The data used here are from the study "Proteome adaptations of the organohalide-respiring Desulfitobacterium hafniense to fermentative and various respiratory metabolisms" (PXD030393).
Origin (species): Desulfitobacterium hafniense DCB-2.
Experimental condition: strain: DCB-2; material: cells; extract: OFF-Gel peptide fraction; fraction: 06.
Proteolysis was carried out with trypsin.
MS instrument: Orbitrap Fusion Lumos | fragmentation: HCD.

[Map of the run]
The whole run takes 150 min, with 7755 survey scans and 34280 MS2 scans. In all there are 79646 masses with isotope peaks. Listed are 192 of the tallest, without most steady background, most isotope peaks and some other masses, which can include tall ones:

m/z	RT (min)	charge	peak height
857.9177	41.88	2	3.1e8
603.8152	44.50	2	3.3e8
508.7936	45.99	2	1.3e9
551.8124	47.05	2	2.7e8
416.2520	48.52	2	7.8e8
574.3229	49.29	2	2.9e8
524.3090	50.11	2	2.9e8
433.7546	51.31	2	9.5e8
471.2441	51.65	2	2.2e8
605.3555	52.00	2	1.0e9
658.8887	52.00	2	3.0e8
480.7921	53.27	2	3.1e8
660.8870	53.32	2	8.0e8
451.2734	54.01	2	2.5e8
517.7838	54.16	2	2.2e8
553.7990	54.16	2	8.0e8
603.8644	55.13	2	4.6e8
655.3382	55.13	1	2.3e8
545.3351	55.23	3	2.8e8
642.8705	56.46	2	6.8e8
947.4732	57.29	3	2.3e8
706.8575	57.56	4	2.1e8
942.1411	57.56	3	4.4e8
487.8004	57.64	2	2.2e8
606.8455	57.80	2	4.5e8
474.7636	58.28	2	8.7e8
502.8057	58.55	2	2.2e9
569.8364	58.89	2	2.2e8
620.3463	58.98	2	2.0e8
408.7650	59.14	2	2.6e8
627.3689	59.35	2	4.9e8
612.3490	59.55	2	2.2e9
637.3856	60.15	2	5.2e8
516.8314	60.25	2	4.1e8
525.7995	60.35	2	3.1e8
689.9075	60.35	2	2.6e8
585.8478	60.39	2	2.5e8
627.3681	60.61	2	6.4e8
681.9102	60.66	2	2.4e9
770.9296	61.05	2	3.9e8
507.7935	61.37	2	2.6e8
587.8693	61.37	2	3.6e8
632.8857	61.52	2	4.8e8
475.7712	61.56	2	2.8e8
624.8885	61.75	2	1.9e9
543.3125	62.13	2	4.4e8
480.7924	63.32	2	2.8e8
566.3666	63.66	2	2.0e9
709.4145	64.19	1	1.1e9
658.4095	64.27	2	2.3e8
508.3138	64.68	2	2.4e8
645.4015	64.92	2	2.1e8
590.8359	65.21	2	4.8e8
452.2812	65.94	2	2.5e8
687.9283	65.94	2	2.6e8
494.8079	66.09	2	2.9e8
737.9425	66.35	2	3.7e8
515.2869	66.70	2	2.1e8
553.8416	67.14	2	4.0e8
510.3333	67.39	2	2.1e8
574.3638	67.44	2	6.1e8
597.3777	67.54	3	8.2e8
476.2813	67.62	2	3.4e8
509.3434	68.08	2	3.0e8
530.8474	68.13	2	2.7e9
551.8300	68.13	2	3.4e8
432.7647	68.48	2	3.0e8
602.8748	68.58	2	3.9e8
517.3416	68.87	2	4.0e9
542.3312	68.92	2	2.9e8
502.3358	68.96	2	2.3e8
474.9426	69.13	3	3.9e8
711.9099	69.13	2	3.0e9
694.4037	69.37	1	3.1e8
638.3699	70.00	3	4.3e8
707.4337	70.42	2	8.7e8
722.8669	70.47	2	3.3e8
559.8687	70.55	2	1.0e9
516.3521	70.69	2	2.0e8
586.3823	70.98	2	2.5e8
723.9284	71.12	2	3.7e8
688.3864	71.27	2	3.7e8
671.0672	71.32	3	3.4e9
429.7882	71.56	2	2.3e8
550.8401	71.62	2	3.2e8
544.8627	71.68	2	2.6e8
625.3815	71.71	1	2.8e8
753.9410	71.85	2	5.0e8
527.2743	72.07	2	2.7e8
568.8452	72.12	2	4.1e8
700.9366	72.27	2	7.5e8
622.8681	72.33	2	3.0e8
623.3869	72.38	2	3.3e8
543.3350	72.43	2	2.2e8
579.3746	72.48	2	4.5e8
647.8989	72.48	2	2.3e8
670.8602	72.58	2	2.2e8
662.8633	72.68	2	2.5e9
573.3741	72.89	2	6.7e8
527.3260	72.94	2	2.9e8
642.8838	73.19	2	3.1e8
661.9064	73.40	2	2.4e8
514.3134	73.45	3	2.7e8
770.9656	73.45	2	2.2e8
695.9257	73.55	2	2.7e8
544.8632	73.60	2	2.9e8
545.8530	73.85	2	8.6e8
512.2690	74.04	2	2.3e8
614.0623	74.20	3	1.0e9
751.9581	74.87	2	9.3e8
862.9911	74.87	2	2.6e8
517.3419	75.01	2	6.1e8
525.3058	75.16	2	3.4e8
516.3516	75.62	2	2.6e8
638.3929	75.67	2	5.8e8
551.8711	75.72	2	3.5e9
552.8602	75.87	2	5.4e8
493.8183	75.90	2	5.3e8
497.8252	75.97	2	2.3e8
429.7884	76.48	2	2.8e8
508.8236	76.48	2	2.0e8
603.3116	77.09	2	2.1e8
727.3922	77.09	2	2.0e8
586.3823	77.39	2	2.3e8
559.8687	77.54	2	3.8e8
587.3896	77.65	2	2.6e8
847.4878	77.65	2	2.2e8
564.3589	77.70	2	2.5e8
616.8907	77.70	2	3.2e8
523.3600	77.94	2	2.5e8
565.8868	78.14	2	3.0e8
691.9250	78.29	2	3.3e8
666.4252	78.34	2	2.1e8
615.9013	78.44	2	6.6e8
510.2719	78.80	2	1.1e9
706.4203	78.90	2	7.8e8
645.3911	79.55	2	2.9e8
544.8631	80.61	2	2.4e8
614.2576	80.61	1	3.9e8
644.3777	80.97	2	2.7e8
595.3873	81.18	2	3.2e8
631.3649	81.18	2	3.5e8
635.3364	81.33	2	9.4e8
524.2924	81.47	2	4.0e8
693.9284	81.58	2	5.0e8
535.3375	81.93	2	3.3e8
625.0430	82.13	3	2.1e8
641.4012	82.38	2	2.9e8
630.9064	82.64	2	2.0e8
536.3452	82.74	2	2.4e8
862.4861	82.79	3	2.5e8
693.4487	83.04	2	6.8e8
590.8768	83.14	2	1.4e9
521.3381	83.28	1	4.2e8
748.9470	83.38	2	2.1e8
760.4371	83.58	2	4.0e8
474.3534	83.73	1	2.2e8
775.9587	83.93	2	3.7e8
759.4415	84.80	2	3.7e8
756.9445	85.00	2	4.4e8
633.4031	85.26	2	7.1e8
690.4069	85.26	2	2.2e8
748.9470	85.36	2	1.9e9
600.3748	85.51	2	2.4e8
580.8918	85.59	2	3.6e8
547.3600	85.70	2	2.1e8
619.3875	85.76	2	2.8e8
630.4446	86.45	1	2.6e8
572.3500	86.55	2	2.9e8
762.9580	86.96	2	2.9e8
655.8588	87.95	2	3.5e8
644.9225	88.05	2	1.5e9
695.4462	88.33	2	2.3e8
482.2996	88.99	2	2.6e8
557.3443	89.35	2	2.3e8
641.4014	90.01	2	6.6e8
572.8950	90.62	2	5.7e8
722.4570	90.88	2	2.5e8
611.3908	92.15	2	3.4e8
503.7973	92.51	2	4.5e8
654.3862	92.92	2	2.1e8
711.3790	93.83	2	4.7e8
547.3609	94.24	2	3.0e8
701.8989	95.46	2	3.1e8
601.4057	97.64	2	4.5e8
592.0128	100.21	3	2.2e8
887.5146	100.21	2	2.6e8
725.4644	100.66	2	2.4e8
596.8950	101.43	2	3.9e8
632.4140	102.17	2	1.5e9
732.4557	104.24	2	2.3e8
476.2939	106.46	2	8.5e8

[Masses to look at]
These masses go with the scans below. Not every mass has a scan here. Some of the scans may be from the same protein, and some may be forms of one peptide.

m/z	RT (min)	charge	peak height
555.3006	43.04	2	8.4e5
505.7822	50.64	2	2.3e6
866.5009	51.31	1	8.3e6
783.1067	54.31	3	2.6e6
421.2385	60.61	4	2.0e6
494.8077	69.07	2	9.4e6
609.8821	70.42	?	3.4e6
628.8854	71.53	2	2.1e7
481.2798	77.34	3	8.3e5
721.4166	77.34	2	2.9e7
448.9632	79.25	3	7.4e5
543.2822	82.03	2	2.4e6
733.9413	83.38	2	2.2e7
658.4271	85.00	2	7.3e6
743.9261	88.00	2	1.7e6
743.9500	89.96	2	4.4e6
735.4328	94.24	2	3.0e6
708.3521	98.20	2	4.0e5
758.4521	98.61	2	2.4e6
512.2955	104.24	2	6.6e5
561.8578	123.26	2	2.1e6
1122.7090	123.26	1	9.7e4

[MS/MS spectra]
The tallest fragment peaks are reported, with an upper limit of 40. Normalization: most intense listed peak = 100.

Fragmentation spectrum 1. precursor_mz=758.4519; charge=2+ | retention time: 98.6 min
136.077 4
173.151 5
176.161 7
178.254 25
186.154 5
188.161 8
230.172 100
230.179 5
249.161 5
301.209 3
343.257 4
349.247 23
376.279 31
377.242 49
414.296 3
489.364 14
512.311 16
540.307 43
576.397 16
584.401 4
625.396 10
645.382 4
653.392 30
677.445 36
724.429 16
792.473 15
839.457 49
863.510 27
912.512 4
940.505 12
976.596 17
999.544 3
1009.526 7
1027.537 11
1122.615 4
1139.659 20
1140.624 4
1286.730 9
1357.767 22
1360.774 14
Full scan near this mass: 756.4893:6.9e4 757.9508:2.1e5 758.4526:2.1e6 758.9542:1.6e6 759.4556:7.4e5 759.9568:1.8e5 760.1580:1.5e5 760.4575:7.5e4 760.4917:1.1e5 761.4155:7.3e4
Interpretation: [TMT6plex]-FYLADTSLK[TMT6plex]
How sure: 0.99
Other possibilities: nothing close
Source protein: ATPase (Dhaf_4874, B8G0D2)
Identified fragments: 136.077 [imm. Y], 230.172 [tag ion], 349.247 [a1], 376.279 [y1], 377.242 [b1], 489.364 [y2], 512.311 [a2], 540.307 [b2], 576.397 [y3], 625.396 [a3], 653.392 [b3], 677.445 [y4], 724.429 [b4], 792.473 [y5], 839.457 [b5], 863.510 [y6], 912.512 [a6], 940.505 [b6], 976.596 [y7], 999.544 [a7], 1009.526 [b7-H2O], 1027.537 [b7], 1122.615 [b8-H2O], 1139.659 [y8], 1140.624 [b8]

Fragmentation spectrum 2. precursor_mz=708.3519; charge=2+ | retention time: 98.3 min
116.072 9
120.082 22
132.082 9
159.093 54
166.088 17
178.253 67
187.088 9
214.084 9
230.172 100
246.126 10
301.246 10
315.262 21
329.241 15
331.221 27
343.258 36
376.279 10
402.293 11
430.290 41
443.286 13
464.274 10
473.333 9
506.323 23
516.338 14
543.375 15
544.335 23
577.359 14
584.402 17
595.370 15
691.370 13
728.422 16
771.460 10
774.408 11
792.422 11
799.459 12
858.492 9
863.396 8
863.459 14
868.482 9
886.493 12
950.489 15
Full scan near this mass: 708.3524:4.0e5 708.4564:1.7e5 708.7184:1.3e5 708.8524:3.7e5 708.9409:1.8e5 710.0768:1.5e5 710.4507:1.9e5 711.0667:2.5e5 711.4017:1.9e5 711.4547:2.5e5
Interpretation: [TMT6plex]-VNTM[Oxidation]TASWGGF
How sure: 0.99
Other possibilities: nothing close
Source protein: Flavin reductase like domain-containing protein (Dhaf_2545, B8FV63)
Identified fragments: 120.082 [imm. F], 159.093 [imm. W], 166.088 [y1], 230.172 [tag ion], 301.246 [a1], 329.241 [b1], 443.286 [b2], 516.338 [a3], 544.335 [b3], 691.370 [b4], 728.422 [b5-CH4SO], 774.408 [b5-H2O], 792.422 [b5], 799.459 [b6-CH4SO], 863.459 [b6], 886.493 [b7-CH4SO], 950.489 [b7]

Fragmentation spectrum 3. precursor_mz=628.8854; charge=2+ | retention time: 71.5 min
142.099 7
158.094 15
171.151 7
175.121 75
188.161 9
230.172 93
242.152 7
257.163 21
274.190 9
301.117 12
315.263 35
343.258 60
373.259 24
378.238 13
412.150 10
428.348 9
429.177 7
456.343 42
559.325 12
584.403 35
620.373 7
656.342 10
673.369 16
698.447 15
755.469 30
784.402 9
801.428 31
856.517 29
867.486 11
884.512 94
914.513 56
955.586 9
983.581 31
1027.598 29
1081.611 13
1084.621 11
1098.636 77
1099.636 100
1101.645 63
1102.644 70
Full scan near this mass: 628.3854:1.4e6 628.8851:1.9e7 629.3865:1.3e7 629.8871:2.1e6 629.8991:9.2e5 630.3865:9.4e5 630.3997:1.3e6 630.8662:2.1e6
Interpretation: [TMT6plex]-LIQNGEVVR
How sure: 0.99
Other possibilities: nothing close
Source protein: Arginine--tRNA ligase (argS, B8FZ89)
Identified fragments: 158.094 [y1-NH3], 175.121 [y1], 230.172 [tag ion], 242.152 [internal IQ], 257.163 [y2-NH3], 274.190 [y2], 301.117 [internal NGE], 315.263 [a1], 343.258 [b1], 373.259 [y3], 428.348 [a2], 429.177 [internal QNGE], 456.343 [b2], 559.325 [y5], 584.403 [b3], 620.373 [precursor-NH3++], 656.342 [y6-NH3], 673.369 [y6], 698.447 [b4], 755.469 [b5], 784.402 [y7-NH3], 801.428 [y7], 856.517 [a6], 867.486 [b6-NH3], 884.512 [b6], 914.513 [y8], 955.586 [a7], 983.581 [b7]

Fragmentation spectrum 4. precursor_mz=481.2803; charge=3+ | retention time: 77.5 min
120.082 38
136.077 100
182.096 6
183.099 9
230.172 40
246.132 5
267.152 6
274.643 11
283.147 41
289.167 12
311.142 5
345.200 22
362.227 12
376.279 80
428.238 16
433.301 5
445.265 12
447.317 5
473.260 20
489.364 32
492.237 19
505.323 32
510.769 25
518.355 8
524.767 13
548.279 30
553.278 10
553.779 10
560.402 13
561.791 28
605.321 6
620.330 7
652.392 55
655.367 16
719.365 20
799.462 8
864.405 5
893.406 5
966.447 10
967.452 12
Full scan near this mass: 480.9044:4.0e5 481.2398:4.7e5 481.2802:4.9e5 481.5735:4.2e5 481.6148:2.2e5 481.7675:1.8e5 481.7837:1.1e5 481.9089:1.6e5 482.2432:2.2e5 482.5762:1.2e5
Interpretation: [TMT6plex]-M[Oxidation]DINYAIK[TMT6plex]
How sure: 0.98
Other possibilities: nothing close
Source protein: Uncharacterized protein (Dhaf_0245, B8G0P4)
Identified fragments: 136.077 [imm. Y], 230.172 [tag ion], 376.279 [y1], 428.238 [b2-CH4SO], 489.364 [y2], 492.237 [b2], 560.402 [y3], 605.321 [b3], 655.367 [b4-CH4SO], 719.365 [b4]

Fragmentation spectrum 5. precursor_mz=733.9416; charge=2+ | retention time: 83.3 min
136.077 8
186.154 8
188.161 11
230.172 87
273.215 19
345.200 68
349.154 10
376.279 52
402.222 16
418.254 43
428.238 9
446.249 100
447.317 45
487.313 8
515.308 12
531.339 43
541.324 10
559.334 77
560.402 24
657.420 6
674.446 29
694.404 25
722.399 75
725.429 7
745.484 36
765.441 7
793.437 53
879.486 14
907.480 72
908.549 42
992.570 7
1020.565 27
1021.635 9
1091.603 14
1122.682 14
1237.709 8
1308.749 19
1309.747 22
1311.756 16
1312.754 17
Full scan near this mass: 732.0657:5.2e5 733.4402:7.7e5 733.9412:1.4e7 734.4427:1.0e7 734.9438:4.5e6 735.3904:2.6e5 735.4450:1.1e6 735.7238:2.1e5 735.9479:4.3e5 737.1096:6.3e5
Interpretation: [TMT6plex]-DTIYANLAK[TMT6plex]
How sure: 0.99
Other possibilities: nothing close
Source protein: Arginine--tRNA ligase (argS, B8FZ89)
Identified fragments: 136.077 [imm. Y], 230.172 [tag ion], 345.200 [b1], 349.154 [internal YAN], 376.279 [y1], 418.254 [a2], 428.238 [b2-H2O], 446.249 [b2], 447.317 [y2], 531.339 [a3], 541.324 [b3-H2O], 559.334 [b3], 560.402 [y3], 657.420 [y4-NH3], 674.446 [y4], 694.404 [a4], 722.399 [b4], 725.429 [precursor-NH3++], 745.484 [y5], 765.441 [a5], 793.437 [b5], 879.486 [a6], 907.480 [b6], 908.549 [y6], 992.570 [a7], 1020.565 [b7], 1021.635 [y7], 1091.603 [b8], 1122.682 [y8]

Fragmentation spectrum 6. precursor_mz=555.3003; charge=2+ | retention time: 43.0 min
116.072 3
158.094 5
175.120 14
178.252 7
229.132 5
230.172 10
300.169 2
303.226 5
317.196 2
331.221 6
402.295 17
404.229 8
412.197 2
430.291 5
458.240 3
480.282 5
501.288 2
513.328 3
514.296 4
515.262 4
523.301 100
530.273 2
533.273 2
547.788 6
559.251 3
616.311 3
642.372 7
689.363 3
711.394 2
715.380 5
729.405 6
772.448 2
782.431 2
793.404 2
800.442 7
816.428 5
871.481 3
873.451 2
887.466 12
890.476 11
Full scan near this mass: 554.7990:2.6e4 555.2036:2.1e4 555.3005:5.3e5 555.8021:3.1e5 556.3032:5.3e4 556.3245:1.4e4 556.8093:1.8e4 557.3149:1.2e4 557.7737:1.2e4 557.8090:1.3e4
Interpretation: [TMT6plex]-TVM[Oxidation]ESAAR
How sure: 0.99
Other possibilities: nothing close
Source protein: Aldehyde dehydrogenase (Dhaf_2181, B8FSK4)
Identified fragments: 158.094 [y1-NH3], 175.120 [y1], 229.132 [y2-NH3], 230.172 [tag ion], 300.169 [y3-NH3], 303.226 [a1], 317.196 [y3], 331.221 [b1], 402.295 [a2], 404.229 [y4], 430.291 [b2], 513.328 [b3-CH4SO], 515.262 [y5-H2O], 523.301 [precursor-CH4SO++], 533.273 [y5], 616.311 [y6-CH4SO], 642.372 [b4-CH4SO], 715.380 [y7-CH4SO], 729.405 [b5-CH4SO], 793.404 [b5], 800.442 [b6-CH4SO], 871.481 [b7-CH4SO]

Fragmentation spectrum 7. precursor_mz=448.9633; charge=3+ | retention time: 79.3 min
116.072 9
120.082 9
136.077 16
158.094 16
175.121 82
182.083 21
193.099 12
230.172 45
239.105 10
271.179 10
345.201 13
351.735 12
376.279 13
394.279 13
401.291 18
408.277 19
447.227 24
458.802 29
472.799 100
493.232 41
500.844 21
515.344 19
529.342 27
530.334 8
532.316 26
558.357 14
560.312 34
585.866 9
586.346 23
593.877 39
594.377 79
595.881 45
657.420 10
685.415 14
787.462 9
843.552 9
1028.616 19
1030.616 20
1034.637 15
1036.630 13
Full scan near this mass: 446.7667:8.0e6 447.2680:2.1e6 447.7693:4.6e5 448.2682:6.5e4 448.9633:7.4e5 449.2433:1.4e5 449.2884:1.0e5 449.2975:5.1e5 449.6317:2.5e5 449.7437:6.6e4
Interpretation: [TMT6plex]-DK[TMT6plex]LELLR
How sure: 0.99
Other possibilities: nothing close
Source protein: DEAD/DEAH box helicase domain protein (Dhaf_2927, B8FYM7)
Identified fragments: 158.094 [y1-NH3], 175.121 [y1], 230.172 [tag ion], 271.179 [y2-NH3], 345.201 [b1], 351.735 [b2++], 401.291 [y3], 408.277 [b3++], 472.799 [b4++], 500.844 [y6++], 529.342 [b5++], 530.334 [y4]

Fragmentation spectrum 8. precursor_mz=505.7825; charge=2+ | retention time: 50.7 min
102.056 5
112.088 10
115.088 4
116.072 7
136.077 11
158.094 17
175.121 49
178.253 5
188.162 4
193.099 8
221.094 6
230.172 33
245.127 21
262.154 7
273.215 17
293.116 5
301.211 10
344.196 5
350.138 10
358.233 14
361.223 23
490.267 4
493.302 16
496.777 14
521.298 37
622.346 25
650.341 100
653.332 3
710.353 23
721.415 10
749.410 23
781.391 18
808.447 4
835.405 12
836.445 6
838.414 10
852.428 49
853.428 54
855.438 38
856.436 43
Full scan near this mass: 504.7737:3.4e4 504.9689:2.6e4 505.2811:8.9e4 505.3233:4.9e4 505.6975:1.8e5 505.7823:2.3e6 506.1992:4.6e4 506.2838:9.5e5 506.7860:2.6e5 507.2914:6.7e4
Interpretation: [TMT6plex]-AGYEVSR
How sure: 0.99
Other possibilities: nothing close
Source protein: Arginine--tRNA ligase (argS, B8FZ89)
Identified fragments: 102.056 [imm. E], 112.088 [imm. R-NH3], 136.077 [imm. Y], 158.094 [y1-NH3], 175.121 [y1], 193.099 [internal GY-CO], 221.094 [internal GY], 230.172 [tag ion], 245.127 [y2-NH3], 262.154 [y2], 273.215 [a1], 293.116 [internal YE], 301.211 [b1], 344.196 [y3-NH3], 350.138 [internal GYE], 358.233 [b2], 361.223 [y3], 490.267 [y4], 493.302 [a3], 496.777 [precursor-H2O++], 521.298 [b3], 622.346 [a4], 650.341 [b4], 653.332 [y5], 710.353 [y6], 721.415 [a5], 749.410 [b5], 808.447 [a6], 836.445 [b6]

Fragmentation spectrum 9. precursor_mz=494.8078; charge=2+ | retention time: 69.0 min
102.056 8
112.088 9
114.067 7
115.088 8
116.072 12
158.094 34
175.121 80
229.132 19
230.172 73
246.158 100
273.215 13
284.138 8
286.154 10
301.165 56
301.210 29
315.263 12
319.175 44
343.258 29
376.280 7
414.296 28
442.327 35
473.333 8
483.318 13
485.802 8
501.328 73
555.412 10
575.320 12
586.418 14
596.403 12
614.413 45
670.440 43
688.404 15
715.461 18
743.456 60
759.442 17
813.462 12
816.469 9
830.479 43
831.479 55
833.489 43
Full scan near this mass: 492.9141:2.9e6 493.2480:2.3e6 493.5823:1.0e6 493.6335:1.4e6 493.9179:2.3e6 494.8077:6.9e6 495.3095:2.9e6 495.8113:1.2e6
Interpretation: [TMT6plex]-ALSLEAR
How sure: 0.99
Other possibilities: nothing close
Source protein: Arginine--tRNA ligase (argS, B8FZ89)
Identified fragments: 102.056 [imm. E], 112.088 [imm. R-NH3], 158.094 [y1-NH3], 175.121 [y1], 229.132 [y2-NH3], 230.172 [tag ion], 246.158 [y2], 273.215 [a1], 301.210 [b1], 414.296 [b2], 473.333 [a3], 483.318 [b3-H2O], 485.802 [precursor-H2O++], 501.328 [b3], 575.320 [y5], 586.418 [a4], 596.403 [b4-H2O], 614.413 [b4], 688.404 [y6], 715.461 [a5], 743.456 [b5]

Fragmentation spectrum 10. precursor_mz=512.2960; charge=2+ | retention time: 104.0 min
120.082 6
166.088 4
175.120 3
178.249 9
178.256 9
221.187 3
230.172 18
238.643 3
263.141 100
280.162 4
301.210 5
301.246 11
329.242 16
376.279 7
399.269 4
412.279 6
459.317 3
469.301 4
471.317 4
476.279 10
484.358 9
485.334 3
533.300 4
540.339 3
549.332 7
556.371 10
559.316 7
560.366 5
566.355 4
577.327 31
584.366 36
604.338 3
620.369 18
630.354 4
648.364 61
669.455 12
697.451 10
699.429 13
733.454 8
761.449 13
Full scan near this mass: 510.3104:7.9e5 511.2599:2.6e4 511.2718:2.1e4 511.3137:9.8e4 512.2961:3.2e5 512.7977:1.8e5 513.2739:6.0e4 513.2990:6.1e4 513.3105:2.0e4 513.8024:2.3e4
Interpretation: [TMT6plex]-VM[Oxidation]TAIPF
How sure: 0.99
Other possibilities: nothing close
Source protein: Uncharacterized protein (Dhaf_3800, B8FRQ6)
Identified fragments: 120.082 [imm. F], 166.088 [y1], 230.172 [tag ion], 263.141 [y2], 301.246 [a1], 329.242 [b1], 412.279 [b2-CH4SO], 476.279 [b2], 549.332 [a3], 559.316 [b3-H2O], 577.327 [b3], 584.366 [b4-CH4SO], 620.369 [a4], 630.354 [b4-H2O], 648.364 [b4], 697.451 [b5-CH4SO], 733.454 [a5], 761.449 [b5]

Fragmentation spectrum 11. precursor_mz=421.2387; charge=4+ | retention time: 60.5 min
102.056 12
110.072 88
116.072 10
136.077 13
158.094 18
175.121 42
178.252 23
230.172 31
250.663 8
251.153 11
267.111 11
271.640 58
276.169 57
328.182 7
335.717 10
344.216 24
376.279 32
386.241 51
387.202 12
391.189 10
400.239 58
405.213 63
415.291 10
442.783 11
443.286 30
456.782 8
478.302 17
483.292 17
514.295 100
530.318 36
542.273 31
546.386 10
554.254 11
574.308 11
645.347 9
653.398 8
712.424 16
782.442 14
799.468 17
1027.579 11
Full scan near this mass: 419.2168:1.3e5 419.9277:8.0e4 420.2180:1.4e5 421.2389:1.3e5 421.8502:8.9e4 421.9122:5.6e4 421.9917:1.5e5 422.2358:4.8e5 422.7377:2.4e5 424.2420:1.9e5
Interpretation: [TMT6plex]-RNIGEIDLHETR
How sure: 0.98
Other possibilities: nothing close
Source protein: Lysine 2,3-aminomutase YodO family protein (Dhaf_1337, B8G275)
Identified fragments: 102.056 [imm. E], 110.072 [imm. H], 158.094 [y1-NH3], 175.121 [y1], 230.172 [tag ion], 250.663 [b2++], 251.153 [internal LH], 267.111 [internal HE], 271.640 [y4++], 276.169 [y2], 328.182 [y5++], 335.717 [b4++], 387.202 [y3-H2O], 400.239 [b5++], 405.213 [y3], 456.782 [b6++], 483.292 [b2-NH3], 514.295 [b7++], 542.273 [y4], 653.398 [b4-NH3], 782.442 [b5-NH3], 799.468 [b5], 1027.579 [b7]

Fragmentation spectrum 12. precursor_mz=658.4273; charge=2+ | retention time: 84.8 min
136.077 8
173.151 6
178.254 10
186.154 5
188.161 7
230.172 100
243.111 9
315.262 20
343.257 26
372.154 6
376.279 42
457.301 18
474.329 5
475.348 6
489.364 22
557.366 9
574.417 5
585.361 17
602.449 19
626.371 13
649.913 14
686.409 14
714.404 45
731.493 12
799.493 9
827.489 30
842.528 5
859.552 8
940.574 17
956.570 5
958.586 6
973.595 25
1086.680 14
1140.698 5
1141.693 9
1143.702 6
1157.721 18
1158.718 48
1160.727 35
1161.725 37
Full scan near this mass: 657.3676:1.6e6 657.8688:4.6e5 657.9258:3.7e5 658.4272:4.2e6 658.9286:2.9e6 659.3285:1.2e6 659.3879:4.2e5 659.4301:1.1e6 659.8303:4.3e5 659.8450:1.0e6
Interpretation: [TMT6plex]-LNQELLK[TMT6plex]
How sure: 0.99
Other possibilities: nothing close
Source protein: Lysine 2,3-aminomutase YodO family protein (Dhaf_1337, B8G275)
Identified fragments: 230.172 [tag ion], 243.111 [internal NQ], 315.262 [a1], 343.257 [b1], 372.154 [internal NQE], 376.279 [y1], 457.301 [b2], 489.364 [y2], 557.366 [a3], 585.361 [b3], 602.449 [y3], 649.913 [precursor-NH3++], 686.409 [a4], 714.404 [b4], 731.493 [y4], 799.493 [a5], 827.489 [b5], 842.528 [y5-NH3], 859.552 [y5], 940.574 [b6], 956.570 [y6-NH3], 973.595 [y6]

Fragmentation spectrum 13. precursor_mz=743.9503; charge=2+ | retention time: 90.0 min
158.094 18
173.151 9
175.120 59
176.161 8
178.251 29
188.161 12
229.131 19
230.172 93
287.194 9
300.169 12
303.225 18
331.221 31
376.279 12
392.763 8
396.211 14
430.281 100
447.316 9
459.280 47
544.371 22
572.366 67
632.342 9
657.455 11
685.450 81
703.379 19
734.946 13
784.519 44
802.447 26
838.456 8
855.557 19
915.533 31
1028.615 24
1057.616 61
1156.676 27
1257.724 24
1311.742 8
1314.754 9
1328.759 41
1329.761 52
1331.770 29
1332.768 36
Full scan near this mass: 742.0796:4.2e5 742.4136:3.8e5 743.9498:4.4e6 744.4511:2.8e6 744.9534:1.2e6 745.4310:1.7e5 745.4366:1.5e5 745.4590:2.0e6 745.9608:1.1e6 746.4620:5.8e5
Interpretation: [TMT6plex]-TQLLVASDLAAR
How sure: 0.99
Other possibilities: nothing close
Source protein: DEAD/DEAH box helicase domain protein (Dhaf_2927, B8FYM7)
Identified fragments: 158.094 [y1-NH3], 175.120 [y1], 229.131 [y2-NH3], 230.172 [tag ion], 300.169 [y3-NH3], 303.225 [a1], 331.221 [b1], 430.281 [y4], 459.280 [b2], 544.371 [a3], 572.366 [b3], 632.342 [y6], 657.455 [a4], 685.450 [b4], 703.379 [y7], 734.946 [precursor-H2O++], 784.519 [b5], 802.447 [y8], 855.557 [b6], 915.533 [y9], 1028.615 [y10], 1057.616 [b8], 1156.676 [y11]

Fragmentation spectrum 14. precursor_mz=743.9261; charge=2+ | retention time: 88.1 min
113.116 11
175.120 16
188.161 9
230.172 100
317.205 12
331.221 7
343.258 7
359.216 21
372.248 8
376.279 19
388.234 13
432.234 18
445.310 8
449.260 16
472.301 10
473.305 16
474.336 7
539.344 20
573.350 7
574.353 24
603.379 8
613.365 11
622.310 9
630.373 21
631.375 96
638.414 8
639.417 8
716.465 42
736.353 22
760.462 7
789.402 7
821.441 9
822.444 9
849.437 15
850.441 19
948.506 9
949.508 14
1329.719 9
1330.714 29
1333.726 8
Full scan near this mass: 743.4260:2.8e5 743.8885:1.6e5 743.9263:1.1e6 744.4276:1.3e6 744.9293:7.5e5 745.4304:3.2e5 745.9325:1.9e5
Interpretation: [TMT6plex]-SDW[Trp->Kynurenin]NLVYK[TMT6plex]
How sure: 0.90
Other possibilities: nothing close
Source protein: Transcriptional regulator, TetR family (Dhaf_4522, B8FWM5)
Identified fragments: 230.172 [tag ion], 317.205 [b1], 376.279 [y1], 432.234 [b2], 539.344 [y2], 622.310 [b3], 638.414 [y3], 736.353 [b4], 821.441 [a5], 849.437 [b5], 948.506 [b6]

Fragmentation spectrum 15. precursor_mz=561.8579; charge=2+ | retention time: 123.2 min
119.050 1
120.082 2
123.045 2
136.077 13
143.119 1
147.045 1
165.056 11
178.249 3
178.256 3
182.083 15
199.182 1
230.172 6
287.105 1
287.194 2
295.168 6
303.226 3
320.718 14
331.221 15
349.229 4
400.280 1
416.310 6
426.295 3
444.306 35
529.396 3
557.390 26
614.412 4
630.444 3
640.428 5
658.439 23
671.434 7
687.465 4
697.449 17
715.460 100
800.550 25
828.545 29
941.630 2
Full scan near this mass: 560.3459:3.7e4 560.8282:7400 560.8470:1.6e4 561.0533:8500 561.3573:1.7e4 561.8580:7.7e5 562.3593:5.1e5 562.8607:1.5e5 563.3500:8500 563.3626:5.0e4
Interpretation: [TMT6plex]-TILTGLLY
How sure: 0.99
Other possibilities: nothing close
Source protein: Transcriptional regulator, TetR family (Dhaf_4522, B8FWM5)
Identified fragments: 136.077 [imm. Y], 182.083 [y1], 230.172 [tag ion], 295.168 [y2], 303.226 [a1], 331.221 [b1], 416.310 [a2], 426.295 [b2-H2O], 444.306 [b2], 529.396 [a3], 557.390 [b3], 630.444 [a4], 640.428 [b4-H2O], 658.439 [b4], 687.465 [a5], 697.449 [b5-H2O], 715.460 [b5], 800.550 [a6], 828.545 [b6], 941.630 [b7]

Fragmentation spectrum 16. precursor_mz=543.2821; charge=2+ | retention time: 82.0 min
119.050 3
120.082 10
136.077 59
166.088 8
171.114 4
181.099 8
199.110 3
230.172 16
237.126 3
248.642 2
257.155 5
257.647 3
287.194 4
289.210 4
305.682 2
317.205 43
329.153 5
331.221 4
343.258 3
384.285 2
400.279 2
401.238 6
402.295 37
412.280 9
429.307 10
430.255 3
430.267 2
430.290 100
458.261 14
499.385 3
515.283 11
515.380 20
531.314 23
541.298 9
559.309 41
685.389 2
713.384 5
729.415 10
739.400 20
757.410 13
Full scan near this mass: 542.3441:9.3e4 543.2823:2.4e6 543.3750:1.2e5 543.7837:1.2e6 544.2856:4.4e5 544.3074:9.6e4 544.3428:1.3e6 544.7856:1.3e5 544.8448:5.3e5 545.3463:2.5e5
Interpretation: [TMT6plex]-GNGTPTYF
How sure: 0.99
Other possibilities: nothing close
Source protein: Arginine--tRNA ligase (argS, B8FZ89)
Identified fragments: 120.082 [imm. F], 136.077 [imm. Y], 166.088 [y1], 230.172 [tag ion], 287.194 [b1], 329.153 [y2], 401.238 [b2], 430.267 [a3], 458.261 [b3], 531.314 [a4], 541.298 [b4-H2O], 559.309 [b4], 729.415 [a6], 739.400 [b6-H2O], 757.410 [b6]

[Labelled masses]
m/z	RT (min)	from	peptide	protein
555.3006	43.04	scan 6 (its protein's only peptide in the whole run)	[TMT6plex]-TVM[Oxidation]ESAAR	Aldehyde dehydrogenase (B8FSK4) (rests on one peptide)
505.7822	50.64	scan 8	[TMT6plex]-AGYEVSR	argS
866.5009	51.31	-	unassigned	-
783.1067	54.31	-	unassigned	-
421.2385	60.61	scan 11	[TMT6plex]-RNIGEIDLHETR	Lysine 2,3-aminomutase YodO family protein (B8G275)
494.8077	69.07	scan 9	[TMT6plex]-ALSLEAR	argS
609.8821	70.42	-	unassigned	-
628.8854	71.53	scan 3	[TMT6plex]-LIQNGEVVR	argS
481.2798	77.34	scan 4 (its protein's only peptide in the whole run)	[TMT6plex]-M[Oxidation]DINYAIK[TMT6plex]	Uncharacterized protein (B8G0P4) (rests on one peptide)
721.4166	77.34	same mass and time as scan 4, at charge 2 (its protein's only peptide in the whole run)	[TMT6plex]-M[Oxidation]DINYAIK[TMT6plex]	Uncharacterized protein (B8G0P4) (rests on one peptide)
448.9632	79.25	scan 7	[TMT6plex]-DK[TMT6plex]LELLR	DEAD/DEAH box helicase domain protein (B8FYM7)
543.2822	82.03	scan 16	[TMT6plex]-GNGTPTYF	argS
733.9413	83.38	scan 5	[TMT6plex]-DTIYANLAK[TMT6plex]	argS
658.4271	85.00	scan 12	[TMT6plex]-LNQELLK[TMT6plex]	Lysine 2,3-aminomutase YodO family protein (B8G275)
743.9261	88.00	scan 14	[TMT6plex]-SDW[Trp->Kynurenin]NLVYK[TMT6plex]	Transcriptional regulator, TetR family (B8FWM5)
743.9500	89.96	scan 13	[TMT6plex]-TQLLVASDLAAR	DEAD/DEAH box helicase domain protein (B8FYM7)
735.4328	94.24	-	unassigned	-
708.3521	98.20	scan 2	[TMT6plex]-VNTM[Oxidation]TASWGGF	Flavin reductase like domain-containing protein (B8FV63)
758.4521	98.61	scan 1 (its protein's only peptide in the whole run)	[TMT6plex]-FYLADTSLK[TMT6plex]	ATPase (B8G0D2) (rests on one peptide)
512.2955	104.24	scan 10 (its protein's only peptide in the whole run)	[TMT6plex]-VM[Oxidation]TAIPF	Uncharacterized protein (B8FRQ6) (rests on one peptide)
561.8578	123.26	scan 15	[TMT6plex]-TILTGLLY	Transcriptional regulator, TetR family (B8FWM5)
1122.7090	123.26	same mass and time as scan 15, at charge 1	[TMT6plex]-TILTGLLY	Transcriptional regulator, TetR family (B8FWM5)

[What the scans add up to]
- Scans 3, 5, 8, 9 and 16: 5 peptides of Arginine--tRNA ligase (argS, B8FZ89). These scans cover residues 9-17, 162-168, 183-189, 313-320 and 377-385 of its 561 residues.
- Scans 7 and 13: 2 peptides of DEAD/DEAH box helicase domain protein (Dhaf_2927, B8FYM7). These scans cover residues 234-240 and 299-310 of its 443 residues.
- Scans 11 and 12: 2 peptides of Lysine 2,3-aminomutase YodO family protein (Dhaf_1337, B8G275). These scans cover residues 181-192 and 320-326 of its 413 residues.
- Scans 14 and 15: 2 peptides of Transcriptional regulator, TetR family (Dhaf_4522, B8FWM5). These scans cover residues 119-126 and 184-191 of its 191 residues.